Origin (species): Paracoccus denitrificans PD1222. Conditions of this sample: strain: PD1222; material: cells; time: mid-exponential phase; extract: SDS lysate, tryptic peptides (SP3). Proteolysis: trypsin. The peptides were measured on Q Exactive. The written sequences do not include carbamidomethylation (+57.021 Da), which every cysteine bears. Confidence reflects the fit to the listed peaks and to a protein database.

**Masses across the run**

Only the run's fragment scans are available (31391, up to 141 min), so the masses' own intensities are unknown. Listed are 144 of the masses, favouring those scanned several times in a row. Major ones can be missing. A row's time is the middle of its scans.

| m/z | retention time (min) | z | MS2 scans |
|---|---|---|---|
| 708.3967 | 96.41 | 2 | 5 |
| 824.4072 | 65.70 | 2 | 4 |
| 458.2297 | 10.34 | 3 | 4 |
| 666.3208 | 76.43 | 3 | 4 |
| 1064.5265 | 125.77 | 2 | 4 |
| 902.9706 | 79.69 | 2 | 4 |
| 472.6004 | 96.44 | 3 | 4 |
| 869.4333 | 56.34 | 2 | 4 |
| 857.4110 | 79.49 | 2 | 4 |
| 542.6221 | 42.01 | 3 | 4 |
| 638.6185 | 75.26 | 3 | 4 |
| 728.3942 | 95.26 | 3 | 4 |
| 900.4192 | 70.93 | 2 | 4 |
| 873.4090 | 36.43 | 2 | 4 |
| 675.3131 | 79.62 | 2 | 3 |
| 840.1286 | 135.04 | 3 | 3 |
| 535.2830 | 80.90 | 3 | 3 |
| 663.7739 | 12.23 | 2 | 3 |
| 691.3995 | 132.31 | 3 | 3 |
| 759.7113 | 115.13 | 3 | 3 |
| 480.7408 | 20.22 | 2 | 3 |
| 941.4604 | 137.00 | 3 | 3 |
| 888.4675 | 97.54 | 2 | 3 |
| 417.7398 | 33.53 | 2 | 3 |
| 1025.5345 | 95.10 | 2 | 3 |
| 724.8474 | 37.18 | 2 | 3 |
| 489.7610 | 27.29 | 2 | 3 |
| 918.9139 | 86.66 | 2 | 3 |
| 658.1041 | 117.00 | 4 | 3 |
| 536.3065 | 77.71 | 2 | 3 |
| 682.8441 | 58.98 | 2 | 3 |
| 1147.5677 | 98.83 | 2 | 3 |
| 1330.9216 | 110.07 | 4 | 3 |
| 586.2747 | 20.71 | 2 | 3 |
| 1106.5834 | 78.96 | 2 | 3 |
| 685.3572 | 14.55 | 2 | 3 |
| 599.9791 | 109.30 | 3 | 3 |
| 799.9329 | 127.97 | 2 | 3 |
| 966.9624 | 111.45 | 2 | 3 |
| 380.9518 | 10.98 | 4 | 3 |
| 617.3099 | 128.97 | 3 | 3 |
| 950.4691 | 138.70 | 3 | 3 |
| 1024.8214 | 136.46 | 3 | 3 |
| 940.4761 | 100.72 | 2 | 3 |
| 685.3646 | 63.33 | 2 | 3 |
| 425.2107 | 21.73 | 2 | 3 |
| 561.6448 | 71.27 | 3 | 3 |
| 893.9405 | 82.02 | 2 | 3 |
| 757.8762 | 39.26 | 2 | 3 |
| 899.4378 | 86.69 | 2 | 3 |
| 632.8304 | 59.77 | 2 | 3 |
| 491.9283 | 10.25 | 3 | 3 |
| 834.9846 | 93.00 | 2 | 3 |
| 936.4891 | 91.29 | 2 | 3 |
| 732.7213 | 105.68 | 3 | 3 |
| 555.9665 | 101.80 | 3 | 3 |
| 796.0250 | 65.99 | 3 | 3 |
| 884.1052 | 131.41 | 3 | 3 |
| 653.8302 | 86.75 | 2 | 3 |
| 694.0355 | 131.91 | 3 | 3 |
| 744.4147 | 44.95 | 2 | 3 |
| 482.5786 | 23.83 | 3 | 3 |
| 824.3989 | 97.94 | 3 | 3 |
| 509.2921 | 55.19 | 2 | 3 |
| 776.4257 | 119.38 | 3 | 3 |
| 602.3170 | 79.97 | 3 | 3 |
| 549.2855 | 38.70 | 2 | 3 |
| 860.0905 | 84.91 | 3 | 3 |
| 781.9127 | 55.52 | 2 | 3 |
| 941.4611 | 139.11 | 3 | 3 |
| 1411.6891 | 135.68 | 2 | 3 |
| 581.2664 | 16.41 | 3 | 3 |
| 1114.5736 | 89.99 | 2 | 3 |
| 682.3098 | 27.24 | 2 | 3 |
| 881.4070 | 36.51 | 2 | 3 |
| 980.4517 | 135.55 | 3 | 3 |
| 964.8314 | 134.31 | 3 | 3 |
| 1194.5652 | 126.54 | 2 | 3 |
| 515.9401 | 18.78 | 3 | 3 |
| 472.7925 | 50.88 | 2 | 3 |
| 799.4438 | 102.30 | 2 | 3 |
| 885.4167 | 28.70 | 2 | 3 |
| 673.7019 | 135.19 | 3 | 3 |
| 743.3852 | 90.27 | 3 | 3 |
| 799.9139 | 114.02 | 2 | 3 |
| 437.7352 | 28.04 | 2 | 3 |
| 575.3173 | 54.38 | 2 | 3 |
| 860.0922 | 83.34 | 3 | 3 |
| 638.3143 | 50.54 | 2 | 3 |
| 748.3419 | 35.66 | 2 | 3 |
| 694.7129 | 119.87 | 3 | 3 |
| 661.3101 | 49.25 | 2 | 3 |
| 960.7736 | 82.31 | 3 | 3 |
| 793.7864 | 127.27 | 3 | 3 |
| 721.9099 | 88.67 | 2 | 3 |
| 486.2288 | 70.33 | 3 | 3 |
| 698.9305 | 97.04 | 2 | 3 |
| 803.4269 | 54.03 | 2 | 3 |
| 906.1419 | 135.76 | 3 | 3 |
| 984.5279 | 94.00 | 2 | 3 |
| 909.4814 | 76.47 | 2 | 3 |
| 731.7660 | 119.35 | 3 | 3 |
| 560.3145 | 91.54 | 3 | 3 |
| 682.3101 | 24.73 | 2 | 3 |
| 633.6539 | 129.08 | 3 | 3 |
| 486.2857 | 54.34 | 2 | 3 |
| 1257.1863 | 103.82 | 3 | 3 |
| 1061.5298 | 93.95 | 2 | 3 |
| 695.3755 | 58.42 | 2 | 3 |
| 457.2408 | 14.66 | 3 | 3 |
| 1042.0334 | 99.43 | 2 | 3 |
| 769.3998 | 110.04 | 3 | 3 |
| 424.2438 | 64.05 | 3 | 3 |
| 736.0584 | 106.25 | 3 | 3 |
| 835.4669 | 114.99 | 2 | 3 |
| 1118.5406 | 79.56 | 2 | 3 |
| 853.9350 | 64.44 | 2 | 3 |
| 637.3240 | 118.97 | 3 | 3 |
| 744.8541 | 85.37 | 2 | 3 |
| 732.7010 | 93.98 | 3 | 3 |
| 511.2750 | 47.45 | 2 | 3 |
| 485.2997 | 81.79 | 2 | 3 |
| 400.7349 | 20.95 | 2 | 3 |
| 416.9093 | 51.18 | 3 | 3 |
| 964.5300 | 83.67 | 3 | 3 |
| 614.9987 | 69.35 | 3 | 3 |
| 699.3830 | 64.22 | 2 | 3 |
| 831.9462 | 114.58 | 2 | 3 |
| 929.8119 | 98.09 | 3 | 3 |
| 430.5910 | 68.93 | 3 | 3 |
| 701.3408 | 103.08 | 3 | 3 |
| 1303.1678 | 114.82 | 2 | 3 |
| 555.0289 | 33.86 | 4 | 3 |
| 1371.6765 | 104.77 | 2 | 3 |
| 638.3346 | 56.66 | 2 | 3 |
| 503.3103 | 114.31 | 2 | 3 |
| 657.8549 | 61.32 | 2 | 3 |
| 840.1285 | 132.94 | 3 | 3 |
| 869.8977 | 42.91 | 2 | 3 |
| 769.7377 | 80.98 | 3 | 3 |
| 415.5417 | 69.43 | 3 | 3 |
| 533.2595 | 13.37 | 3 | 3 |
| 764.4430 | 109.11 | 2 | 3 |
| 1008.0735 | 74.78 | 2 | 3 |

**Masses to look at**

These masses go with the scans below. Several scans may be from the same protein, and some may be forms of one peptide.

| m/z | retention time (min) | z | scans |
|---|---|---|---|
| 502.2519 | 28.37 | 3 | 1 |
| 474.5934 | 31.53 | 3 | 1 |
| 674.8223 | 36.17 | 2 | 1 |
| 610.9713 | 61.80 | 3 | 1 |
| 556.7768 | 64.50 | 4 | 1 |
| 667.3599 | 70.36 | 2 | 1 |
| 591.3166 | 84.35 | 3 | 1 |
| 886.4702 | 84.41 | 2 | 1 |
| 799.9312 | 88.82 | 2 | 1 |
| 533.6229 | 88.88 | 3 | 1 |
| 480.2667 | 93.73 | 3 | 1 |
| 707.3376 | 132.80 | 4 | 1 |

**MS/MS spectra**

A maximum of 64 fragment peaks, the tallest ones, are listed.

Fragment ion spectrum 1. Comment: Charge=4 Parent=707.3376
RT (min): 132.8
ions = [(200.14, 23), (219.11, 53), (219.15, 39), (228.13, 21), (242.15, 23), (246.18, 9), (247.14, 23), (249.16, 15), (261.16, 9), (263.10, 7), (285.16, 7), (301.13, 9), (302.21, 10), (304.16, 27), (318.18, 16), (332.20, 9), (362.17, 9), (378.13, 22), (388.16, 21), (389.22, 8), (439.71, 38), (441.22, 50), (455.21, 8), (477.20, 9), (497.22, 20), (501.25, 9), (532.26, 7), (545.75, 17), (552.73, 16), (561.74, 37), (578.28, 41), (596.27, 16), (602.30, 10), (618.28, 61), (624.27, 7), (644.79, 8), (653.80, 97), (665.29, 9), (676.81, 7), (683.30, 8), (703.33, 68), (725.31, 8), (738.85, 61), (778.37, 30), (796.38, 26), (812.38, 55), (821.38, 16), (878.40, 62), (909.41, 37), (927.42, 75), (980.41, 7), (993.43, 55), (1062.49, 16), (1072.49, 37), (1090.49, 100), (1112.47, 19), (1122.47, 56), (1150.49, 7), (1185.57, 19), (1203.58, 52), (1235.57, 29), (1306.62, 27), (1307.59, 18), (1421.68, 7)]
Top candidate: ETLDHSIMYIFAVALEDGGWHHER, probability 0.99
Protein: 2-methylcitrate dehydratase (Pden_1348, A1B1Q8)
Assignments: internal-FA at 219.11; internal-AVA at 242.15; internal-IF at 261.16; internal-GGW at 301.13; y2 at 304.16; internal-FAV at 318.18; internal-IFA at 332.20; internal-FAVA at 389.22; y7²⁺ at 439.71; y3 at 441.22; b8-H2O²⁺ at 455.21; y8²⁺ at 497.22; b9²⁺ at 545.75; y9-H2O²⁺ at 552.73; y9²⁺ at 561.74; y4 at 578.28; b5 at 596.27; b10²⁺ at 602.30; y10²⁺ at 618.28; y11-H2O²⁺ at 644.79; y11²⁺ at 653.80; b6-H2O at 665.29; b6 at 683.30; y12²⁺ at 703.33; y13²⁺ at 738.85; b7-H2O at 778.37; b7 at 796.38; y14²⁺ at 812.38; y6 at 821.38; y7 at 878.40; b8-H2O at 909.41; b8 at 927.42; y8 at 993.43; b9-H2O at 1072.49; b9 at 1090.49; y9 at 1122.47; b10-H2O at 1185.57; b10 at 1203.58; y10 at 1235.57; b12 at 1421.68

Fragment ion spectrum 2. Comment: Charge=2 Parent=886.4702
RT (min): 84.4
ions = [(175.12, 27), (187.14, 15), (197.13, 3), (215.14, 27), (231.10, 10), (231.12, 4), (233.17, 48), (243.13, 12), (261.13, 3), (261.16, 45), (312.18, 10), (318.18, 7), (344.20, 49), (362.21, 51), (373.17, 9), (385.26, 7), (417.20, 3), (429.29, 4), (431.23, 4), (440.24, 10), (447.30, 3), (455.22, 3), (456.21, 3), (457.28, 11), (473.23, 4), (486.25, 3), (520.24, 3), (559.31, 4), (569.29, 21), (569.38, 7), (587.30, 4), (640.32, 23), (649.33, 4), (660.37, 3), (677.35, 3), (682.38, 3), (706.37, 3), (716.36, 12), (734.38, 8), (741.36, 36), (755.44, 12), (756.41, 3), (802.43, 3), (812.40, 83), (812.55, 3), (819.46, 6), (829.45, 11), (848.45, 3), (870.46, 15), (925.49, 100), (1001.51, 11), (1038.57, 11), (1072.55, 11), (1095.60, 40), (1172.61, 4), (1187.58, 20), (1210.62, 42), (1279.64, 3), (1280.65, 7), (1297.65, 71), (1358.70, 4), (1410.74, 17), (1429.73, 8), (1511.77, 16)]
Top candidate: FLTLSDGIIATAEQHR, probability 0.99
Protein: 2-methylcitrate dehydratase (Pden_1348, A1B1Q8)
Assignments: y1 at 175.12; internal-LT-CO at 187.14; internal-LT-H2O at 197.13; internal-LT at 215.14; a2 at 233.17; b2 at 261.16; y2 at 312.18; b3-H2O at 344.20; b3 at 362.21; internal-LSDG at 373.17; internal-TLSD at 417.20; y3 at 440.24; b4-H2O at 457.28; y4 at 569.29; y5 at 640.32; y12²⁺ at 649.33; b6 at 677.35; b7-H2O at 716.36; b7 at 734.38; y6 at 741.36; y7 at 812.40; b8-H2O at 829.45; y8 at 925.49; y9 at 1038.57; y10 at 1095.60; y11 at 1210.62; y12-H2O at 1279.64; y12 at 1297.65; y13 at 1410.74; y14 at 1511.77

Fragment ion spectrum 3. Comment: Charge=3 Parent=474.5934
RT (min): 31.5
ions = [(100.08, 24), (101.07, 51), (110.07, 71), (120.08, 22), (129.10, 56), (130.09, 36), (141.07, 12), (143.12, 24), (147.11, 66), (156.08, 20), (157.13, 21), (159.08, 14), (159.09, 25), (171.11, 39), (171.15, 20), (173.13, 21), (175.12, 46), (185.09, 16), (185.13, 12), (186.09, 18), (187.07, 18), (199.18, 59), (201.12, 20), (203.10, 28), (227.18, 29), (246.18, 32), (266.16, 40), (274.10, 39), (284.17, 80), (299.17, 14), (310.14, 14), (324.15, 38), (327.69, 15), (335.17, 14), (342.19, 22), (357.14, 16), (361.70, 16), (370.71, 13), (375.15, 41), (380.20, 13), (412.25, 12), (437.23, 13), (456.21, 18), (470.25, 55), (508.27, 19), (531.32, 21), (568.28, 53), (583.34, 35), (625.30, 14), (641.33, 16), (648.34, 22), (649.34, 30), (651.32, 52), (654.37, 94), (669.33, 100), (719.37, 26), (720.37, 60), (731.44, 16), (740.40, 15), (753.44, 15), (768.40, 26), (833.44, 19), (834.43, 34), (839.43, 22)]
Top candidate: ANRPETVALWHK, probability 0.99
Protein: 2-methylcitrate dehydratase (Pden_1348, A1B1Q8)
Assignments: immonium H at 110.07; y1-H2O at 129.10; y1-NH3 at 130.09; internal-VA-CO at 143.12; y1 at 147.11; internal-AL-CO at 157.13; immonium W at 159.09; internal-VA at 171.11; internal-TV-CO at 173.13; internal-AL at 185.13; b2 at 186.09; internal-TV at 201.12; y2-H2O at 266.16; y2 at 284.17; internal-WH at 324.15; y5²⁺ at 327.69; b6²⁺ at 335.17; b3 at 342.19; internal-LWH at 437.23; y3 at 470.25; internal-ALWH at 508.27; b5 at 568.28; y4 at 583.34; a6 at 641.33; b6-H2O at 651.32; y5 at 654.37; b6 at 669.33; y6 at 753.44; b7 at 768.40; b8 at 839.43

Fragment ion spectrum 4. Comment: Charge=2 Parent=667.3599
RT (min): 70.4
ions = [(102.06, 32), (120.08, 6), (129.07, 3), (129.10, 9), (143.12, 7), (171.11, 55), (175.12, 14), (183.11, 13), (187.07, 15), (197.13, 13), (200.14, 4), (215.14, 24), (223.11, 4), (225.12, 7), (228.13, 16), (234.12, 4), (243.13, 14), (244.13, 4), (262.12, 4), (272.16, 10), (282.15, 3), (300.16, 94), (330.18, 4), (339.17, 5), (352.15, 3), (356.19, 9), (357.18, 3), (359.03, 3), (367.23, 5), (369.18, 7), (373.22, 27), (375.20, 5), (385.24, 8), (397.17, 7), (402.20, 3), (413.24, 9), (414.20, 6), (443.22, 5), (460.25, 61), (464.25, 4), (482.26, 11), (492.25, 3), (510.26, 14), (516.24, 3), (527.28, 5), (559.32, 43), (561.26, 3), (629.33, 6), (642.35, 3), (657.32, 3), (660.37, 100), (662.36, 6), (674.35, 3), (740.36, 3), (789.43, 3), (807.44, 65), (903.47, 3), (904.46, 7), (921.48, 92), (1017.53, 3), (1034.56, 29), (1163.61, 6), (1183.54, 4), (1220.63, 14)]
Top candidate: LGELNFTVSPTR, probability 0.99
Protein: 2-methylcitrate dehydratase (Pden_1348, A1B1Q8)
Assignments: immonium E at 102.06; immonium F at 120.08; a2 at 143.12; b2 at 171.11; y1 at 175.12; internal-GE at 187.07; internal-LN-CO at 200.14; internal-EL-CO at 215.14; internal-EL-H2O at 225.12; internal-LN at 228.13; internal-NF-CO at 234.12; internal-EL at 243.13; internal-NF at 262.12; a3 at 272.16; b3-H2O at 282.15; b3 at 300.16; internal-ELN-H2O at 339.17; y3-NH3 at 356.19; internal-ELN at 357.18; y3 at 373.22; internal-LNF at 375.20; a4 at 385.24; b4 at 413.24; internal-GELN at 414.20; y4-NH3 at 443.22; y4 at 460.25; b5-NH3 at 510.26; b5 at 527.28; y5 at 559.32; y6-H2O at 642.35; b6-NH3 at 657.32; y6 at 660.37; b6 at 674.35; y7-H2O at 789.43; y7 at 807.44; y8-H2O at 903.47; y8-NH3 at 904.46; y8 at 921.48; y9-NH3 at 1017.53; y9 at 1034.56; y10 at 1163.61; y11 at 1220.63

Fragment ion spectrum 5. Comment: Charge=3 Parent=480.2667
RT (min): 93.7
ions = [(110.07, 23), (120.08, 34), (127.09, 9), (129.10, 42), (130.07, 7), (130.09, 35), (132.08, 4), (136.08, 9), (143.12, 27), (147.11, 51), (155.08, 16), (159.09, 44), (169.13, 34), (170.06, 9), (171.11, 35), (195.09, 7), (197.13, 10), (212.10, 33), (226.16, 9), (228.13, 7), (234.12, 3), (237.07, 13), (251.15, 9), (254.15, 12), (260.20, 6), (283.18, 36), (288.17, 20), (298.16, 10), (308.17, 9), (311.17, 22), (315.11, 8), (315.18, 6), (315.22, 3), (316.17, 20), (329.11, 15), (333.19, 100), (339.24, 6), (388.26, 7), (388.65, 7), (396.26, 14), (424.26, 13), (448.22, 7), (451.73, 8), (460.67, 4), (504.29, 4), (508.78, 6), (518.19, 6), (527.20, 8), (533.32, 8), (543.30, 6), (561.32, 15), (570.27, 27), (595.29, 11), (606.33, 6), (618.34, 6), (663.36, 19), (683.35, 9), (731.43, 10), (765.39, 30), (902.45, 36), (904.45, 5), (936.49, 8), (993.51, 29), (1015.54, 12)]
Top candidate: LGGPVLHGIFDWK, probability 0.99
Protein: 2-methylcitrate dehydratase (Pden_1348, A1B1Q8)
Assignments: immonium H at 110.07; immonium F at 120.08; internal-GP-CO at 127.09; y1-H2O at 129.10; y1-NH3 at 130.09; a2 at 143.12; y1 at 147.11; internal-GP at 155.08; immonium W at 159.09; internal-PV-CO at 169.13; b2 at 171.11; internal-HG at 195.09; internal-PV at 197.13; internal-GGP at 212.10; b3 at 228.13; internal-LH at 251.15; internal-GPV at 254.15; internal-LHG at 308.17; internal-GGPV at 311.17; y2-H2O at 315.18; y2-NH3 at 316.17; y2 at 333.19; a5 at 396.26; b5 at 424.26; y3 at 448.22; y7²⁺ at 451.73; internal-PVLHG at 504.29; y4 at 595.29; y10²⁺ at 606.33; y12²⁺ at 663.36; b8 at 731.43; y6 at 765.39; y7 at 902.45; y8 at 1015.54

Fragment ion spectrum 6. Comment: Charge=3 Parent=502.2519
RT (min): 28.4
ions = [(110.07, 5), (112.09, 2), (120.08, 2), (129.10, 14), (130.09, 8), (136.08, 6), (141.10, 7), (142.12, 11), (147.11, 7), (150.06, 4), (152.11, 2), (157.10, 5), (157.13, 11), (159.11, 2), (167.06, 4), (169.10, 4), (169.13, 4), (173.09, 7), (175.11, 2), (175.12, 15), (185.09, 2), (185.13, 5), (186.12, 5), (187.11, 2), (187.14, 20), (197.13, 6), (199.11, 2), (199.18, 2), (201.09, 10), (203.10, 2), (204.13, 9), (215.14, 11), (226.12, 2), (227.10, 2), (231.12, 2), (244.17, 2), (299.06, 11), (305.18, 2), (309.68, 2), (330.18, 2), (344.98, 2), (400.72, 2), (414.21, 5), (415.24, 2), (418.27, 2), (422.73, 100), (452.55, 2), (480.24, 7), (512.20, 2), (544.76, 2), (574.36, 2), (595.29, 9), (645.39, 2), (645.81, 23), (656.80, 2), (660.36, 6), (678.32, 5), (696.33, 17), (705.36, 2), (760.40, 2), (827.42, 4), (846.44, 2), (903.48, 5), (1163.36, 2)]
Top candidate: ITTTEDPEWTRR, probability 0.99
Protein: 2-methylcitrate dehydratase (Pden_1348, A1B1Q8)
Assignments: immonium R-NH3 at 112.09; y1 at 175.12; internal-TT-H2O at 185.09; a2 at 187.14; b2-H2O at 197.13; internal-PE-CO at 199.11; internal-TT at 203.10; b2 at 215.14; internal-PE at 227.10; y4²⁺ at 309.68; y6-NH3²⁺ at 414.21; y6²⁺ at 422.73; y7²⁺ at 480.24; y8²⁺ at 544.76; y9²⁺ at 595.29; y10²⁺ at 645.81; y11²⁺ at 696.33; y6-NH3 at 827.42

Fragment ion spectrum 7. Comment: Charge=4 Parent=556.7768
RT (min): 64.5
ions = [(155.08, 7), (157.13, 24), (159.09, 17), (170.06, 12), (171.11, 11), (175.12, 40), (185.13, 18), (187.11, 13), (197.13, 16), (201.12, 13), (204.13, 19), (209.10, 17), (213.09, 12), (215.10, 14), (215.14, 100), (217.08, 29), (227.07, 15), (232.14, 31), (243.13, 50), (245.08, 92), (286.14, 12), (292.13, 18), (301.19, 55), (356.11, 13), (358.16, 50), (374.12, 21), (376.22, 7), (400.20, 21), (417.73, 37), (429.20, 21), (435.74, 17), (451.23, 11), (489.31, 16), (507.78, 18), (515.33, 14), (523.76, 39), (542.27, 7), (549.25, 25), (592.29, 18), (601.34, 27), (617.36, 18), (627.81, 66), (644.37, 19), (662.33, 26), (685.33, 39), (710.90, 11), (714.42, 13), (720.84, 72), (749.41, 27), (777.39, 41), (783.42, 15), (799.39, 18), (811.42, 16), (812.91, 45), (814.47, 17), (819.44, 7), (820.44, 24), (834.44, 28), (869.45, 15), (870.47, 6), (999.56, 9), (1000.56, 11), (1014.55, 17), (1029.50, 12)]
Top candidate: IEDELALADAHPDGARPFMR, probability 0.99
Protein: 2-methylcitrate dehydratase (Pden_1348, A1B1Q8)
Assignments: internal-LA-CO at 157.13; y1 at 175.12; internal-LA at 185.13; internal-AH at 209.10; internal-PD at 213.09; a2 at 215.14; internal-ED-CO at 217.08; internal-ED-H2O at 227.07; b2 at 243.13; internal-ED at 245.08; internal-EDE-H2O at 356.11; b3 at 358.16; internal-EDE at 374.12; internal-DGAR at 400.20; y7²⁺ at 417.73; internal-DELA at 429.20; y9²⁺ at 523.76; y15³⁺ at 542.27; y10²⁺ at 592.29; y11²⁺ at 627.81; y12²⁺ at 685.33; y13²⁺ at 720.84; y14²⁺ at 777.39; y15²⁺ at 812.91; y7 at 834.44; y16²⁺ at 869.45; y9-NH3 at 1029.50

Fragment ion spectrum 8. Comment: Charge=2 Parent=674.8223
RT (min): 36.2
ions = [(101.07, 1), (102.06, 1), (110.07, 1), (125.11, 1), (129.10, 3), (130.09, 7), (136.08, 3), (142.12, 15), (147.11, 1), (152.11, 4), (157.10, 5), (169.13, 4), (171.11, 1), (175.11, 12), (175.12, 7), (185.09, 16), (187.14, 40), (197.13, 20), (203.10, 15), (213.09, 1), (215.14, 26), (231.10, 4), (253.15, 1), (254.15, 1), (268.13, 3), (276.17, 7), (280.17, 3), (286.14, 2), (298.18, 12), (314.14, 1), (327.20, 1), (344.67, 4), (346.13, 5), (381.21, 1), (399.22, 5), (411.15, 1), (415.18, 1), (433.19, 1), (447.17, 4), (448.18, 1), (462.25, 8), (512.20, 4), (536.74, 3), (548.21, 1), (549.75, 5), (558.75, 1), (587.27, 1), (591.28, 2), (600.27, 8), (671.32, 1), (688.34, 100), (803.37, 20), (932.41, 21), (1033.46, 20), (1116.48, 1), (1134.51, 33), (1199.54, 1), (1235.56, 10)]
Relative to scan 6, the neutral mass is about 156.10 Da lighter. Recurring here: that scan's b2 and y1. Shifted by that mass, divided by the ion's charge: scan 6's y6²⁺ to 344.67 (y5²⁺ here).
Top candidate: ITTTEDPEWTR, probability 0.99
Protein: 2-methylcitrate dehydratase (Pden_1348, A1B1Q8)
Assignments: immonium E at 102.06; internal-TT-CO at 175.11; y1 at 175.12; internal-DP-CO at 185.09; a2 at 187.14; b2-H2O at 197.13; internal-TT at 203.10; internal-DP at 213.09; b2 at 215.14; internal-TE at 231.10; y2 at 276.17; b3-H2O at 298.18; y5²⁺ at 344.67; internal-TED at 346.13; b4-H2O at 399.22; internal-TTTE at 433.19; internal-TTED at 447.17; y3 at 462.25; y9-H2O²⁺ at 558.75; y5-NH3 at 671.32; y5 at 688.34; y6 at 803.37; y7 at 932.41; y8 at 1033.46; y9 at 1134.51; y10 at 1235.56

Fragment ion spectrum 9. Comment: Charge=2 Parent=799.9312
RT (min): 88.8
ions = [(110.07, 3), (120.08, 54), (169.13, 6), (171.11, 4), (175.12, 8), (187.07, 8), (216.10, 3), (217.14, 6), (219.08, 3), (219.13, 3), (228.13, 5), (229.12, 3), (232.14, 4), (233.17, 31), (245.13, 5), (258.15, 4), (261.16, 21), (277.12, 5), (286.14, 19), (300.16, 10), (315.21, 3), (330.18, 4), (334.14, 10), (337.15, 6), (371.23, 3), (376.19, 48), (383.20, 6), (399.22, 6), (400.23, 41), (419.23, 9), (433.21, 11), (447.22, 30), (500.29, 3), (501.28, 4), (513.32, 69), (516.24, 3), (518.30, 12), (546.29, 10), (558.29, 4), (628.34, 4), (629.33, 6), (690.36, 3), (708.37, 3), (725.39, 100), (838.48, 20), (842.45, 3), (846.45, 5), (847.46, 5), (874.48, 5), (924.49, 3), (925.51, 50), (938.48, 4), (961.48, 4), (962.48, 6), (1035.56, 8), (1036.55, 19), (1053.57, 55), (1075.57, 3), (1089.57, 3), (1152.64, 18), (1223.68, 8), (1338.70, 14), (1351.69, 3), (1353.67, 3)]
Top candidate: FLDAVQSLPDLPAGR, probability 0.99
Protein: 2-methylcitrate dehydratase (Pden_1348, A1B1Q8)
Assignments: immonium F at 120.08; internal-AV at 171.11; y1 at 175.12; internal-DA at 187.07; internal-QS at 216.10; internal-VQ at 228.13; internal-LD at 229.12; y2 at 232.14; a2 at 233.17; b2 at 261.16; internal-DAV at 286.14; internal-LDA at 300.16; b3 at 376.19; y4-NH3 at 383.20; internal-LDAV at 399.22; y4 at 400.23; a4 at 419.23; b4 at 447.22; y5 at 513.32; a5 at 518.30; b5 at 546.29; y6 at 628.34; y7-NH3 at 708.37; y7 at 725.39; y8 at 838.48; b8 at 874.48; y9 at 925.51; y10-H2O at 1035.56; y10-NH3 at 1036.55; y10 at 1053.57; y11 at 1152.64; y12 at 1223.68; y13 at 1338.70

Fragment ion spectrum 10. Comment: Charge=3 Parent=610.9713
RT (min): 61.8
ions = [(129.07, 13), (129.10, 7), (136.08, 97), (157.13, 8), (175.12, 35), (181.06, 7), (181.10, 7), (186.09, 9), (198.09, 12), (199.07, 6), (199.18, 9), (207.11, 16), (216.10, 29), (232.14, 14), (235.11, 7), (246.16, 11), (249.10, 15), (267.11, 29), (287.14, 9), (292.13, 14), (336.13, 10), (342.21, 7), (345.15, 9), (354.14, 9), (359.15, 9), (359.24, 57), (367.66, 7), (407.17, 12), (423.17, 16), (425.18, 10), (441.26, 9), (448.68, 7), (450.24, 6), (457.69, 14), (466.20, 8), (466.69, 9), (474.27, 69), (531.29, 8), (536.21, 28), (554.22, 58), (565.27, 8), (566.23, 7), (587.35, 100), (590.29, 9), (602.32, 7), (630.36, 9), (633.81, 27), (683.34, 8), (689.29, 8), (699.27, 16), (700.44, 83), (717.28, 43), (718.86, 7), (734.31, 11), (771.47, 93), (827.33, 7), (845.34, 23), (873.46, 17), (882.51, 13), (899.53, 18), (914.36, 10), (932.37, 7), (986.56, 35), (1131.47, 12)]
Top candidate: EHSAEYQSQALIDLAR, probability 0.99
Protein: 2-methylcitrate dehydratase (Pden_1348, A1B1Q8)
Assignments: immonium Y at 136.08; y1 at 175.12; internal-QS-H2O at 198.09; internal-QS at 216.10; y2 at 246.16; b2-H2O at 249.10; b2 at 267.11; internal-SQA at 287.14; internal-YQ at 292.13; b3-H2O at 336.13; y6-NH3²⁺ at 342.21; b3 at 354.14; b6²⁺ at 359.15; y3 at 359.24; b4-H2O at 407.17; b7²⁺ at 423.17; b4 at 425.18; y8-H2O²⁺ at 441.26; b8-H2O²⁺ at 457.69; b8²⁺ at 466.69; y4 at 474.27; b5-H2O at 536.21; b5 at 554.22; b10²⁺ at 566.23; y5 at 587.35; a6 at 689.29; b6-H2O at 699.27; y6 at 700.44; b6 at 717.28; y7 at 771.47; b7-H2O at 827.33; b7 at 845.34; y8-NH3 at 882.51; y8 at 899.53; b8-H2O at 914.36; b8 at 932.37; y9 at 986.56; b10 at 1131.47

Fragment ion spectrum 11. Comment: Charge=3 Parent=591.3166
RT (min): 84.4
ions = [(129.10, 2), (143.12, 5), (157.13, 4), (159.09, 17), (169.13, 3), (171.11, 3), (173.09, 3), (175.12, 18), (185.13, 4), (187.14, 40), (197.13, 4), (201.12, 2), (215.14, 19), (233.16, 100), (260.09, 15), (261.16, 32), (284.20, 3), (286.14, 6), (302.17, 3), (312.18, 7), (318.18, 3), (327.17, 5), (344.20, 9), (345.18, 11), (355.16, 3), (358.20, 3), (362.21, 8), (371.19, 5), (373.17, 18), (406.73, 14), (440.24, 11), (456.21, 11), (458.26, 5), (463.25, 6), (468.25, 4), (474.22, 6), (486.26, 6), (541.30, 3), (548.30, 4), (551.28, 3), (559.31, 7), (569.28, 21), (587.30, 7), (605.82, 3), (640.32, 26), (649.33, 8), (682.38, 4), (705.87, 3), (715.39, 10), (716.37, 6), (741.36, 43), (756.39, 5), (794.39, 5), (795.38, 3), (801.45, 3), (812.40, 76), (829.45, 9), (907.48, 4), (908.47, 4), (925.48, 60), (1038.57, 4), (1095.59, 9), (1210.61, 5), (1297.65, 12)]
Same neutral mass as scan 2, in a different charge state and at about the same time. Recurring here: scan 2's y6, y7, y8, y9, y10, y11, y12 and y12²⁺.
Top candidate: FLTLSDGIIATAEQHR, probability 0.99
Protein: 2-methylcitrate dehydratase (Pden_1348, A1B1Q8)
Assignments: internal-GI-CO at 143.12; internal-IA-CO at 157.13; internal-GI at 171.11; internal-AT at 173.09; y1 at 175.12; internal-IA at 185.13; internal-LT-CO at 187.14; internal-LT-H2O at 197.13; internal-LS at 201.12; internal-LT at 215.14; a2 at 233.16; internal-SDG at 260.09; b2 at 261.16; internal-GII at 284.20; internal-DGI at 286.14; internal-TLS at 302.17; y2 at 312.18; b3-H2O at 344.20; b3 at 362.21; y6²⁺ at 371.19; internal-LSDG at 373.17; y3 at 440.24; y8²⁺ at 463.25; y10²⁺ at 548.30; y4 at 569.28; y11²⁺ at 605.82; y5 at 640.32; y12²⁺ at 649.33; y13²⁺ at 705.87; b7-H2O at 716.37; y6 at 741.36; y14²⁺ at 756.39; y7-H2O at 794.39; y7-NH3 at 795.38; y7 at 812.40; b8-H2O at 829.45; y8-H2O at 907.48; y8-NH3 at 908.47; y8 at 925.48; y9 at 1038.57; y10 at 1095.59; y11 at 1210.61; y12 at 1297.65

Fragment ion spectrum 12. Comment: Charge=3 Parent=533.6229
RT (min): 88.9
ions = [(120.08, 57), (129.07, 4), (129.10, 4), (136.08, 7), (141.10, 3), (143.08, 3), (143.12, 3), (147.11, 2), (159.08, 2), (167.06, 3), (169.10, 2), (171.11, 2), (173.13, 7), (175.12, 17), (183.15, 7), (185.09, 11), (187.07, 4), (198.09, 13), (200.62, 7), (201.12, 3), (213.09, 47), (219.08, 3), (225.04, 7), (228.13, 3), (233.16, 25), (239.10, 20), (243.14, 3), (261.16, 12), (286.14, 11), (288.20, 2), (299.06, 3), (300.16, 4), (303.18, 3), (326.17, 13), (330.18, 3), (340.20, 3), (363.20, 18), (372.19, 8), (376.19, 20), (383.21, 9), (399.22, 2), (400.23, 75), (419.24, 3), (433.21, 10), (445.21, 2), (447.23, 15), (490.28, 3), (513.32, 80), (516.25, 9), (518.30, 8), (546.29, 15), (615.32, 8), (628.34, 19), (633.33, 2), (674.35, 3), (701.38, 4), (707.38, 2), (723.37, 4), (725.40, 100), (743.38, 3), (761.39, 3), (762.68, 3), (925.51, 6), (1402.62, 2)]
Same neutral mass as scan 9, at another charge and at about the same time. Shared peaks include scan 9's b4, b5, y1, y4, y5, y6, y7 and y9.
Top candidate: FLDAVQSLPDLPAGR, probability 0.99
Protein: 2-methylcitrate dehydratase (Pden_1348, A1B1Q8)
Assignments: immonium F at 120.08; internal-AG at 129.07; internal-PA-CO at 141.10; internal-AV-CO at 143.12; internal-DA-CO at 159.08; internal-PA at 169.10; internal-AV at 171.11; internal-SL-CO at 173.13; y1 at 175.12; internal-PD-CO at 185.09; internal-DA at 187.07; y4²⁺ at 200.62; internal-SL at 201.12; internal-PD at 213.09; internal-VQ at 228.13; a2 at 233.16; b2 at 261.16; internal-DAV at 286.14; internal-LDA at 300.16; y3 at 303.18; internal-LPD at 326.17; y7²⁺ at 363.20; b3 at 376.19; y4-NH3 at 383.21; internal-LDAV at 399.22; y4 at 400.23; b4 at 447.23; y5 at 513.32; a5 at 518.30; b5 at 546.29; y6 at 628.34; b6 at 674.35; y7-H2O at 707.38; y7 at 725.40; b7-H2O at 743.38; b7 at 761.39; y9 at 925.51

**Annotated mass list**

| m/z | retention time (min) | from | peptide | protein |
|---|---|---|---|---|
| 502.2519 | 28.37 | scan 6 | ITTTEDPEWTRR | 2-methylcitrate dehydratase (A1B1Q8) |
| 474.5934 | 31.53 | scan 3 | ANRPETVALWHK | 2-methylcitrate dehydratase (A1B1Q8) |
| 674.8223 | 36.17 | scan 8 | ITTTEDPEWTR | 2-methylcitrate dehydratase (A1B1Q8) |
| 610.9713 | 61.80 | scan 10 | EHSAEYQSQALIDLAR | 2-methylcitrate dehydratase (A1B1Q8) |
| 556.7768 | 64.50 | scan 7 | IEDELALADAHPDGARPFMR | 2-methylcitrate dehydratase (A1B1Q8) |
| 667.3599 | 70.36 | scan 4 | LGELNFTVSPTR | 2-methylcitrate dehydratase (A1B1Q8) |
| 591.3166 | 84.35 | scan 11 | FLTLSDGIIATAEQHR | 2-methylcitrate dehydratase (A1B1Q8) |
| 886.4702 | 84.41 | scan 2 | FLTLSDGIIATAEQHR | 2-methylcitrate dehydratase (A1B1Q8) |
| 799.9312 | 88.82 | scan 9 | FLDAVQSLPDLPAGR | 2-methylcitrate dehydratase (A1B1Q8) |
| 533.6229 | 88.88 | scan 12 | FLDAVQSLPDLPAGR | 2-methylcitrate dehydratase (A1B1Q8) |
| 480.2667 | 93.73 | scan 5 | LGGPVLHGIFDWK | 2-methylcitrate dehydratase (A1B1Q8) |
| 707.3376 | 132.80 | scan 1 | ETLDHSIMYIFAVALEDGGWHHER | 2-methylcitrate dehydratase (A1B1Q8) |

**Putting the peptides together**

- Scans 1, 2, 3, 4, 5, 6, 7, 8, 9, 10, 11 and 12: 10 peptides of 2-methylcitrate dehydratase (Pden_1348, A1B1Q8). These scans cover residues 289-304, 348-371, 378-401, 426-445 and 452-507 of its 507 residues.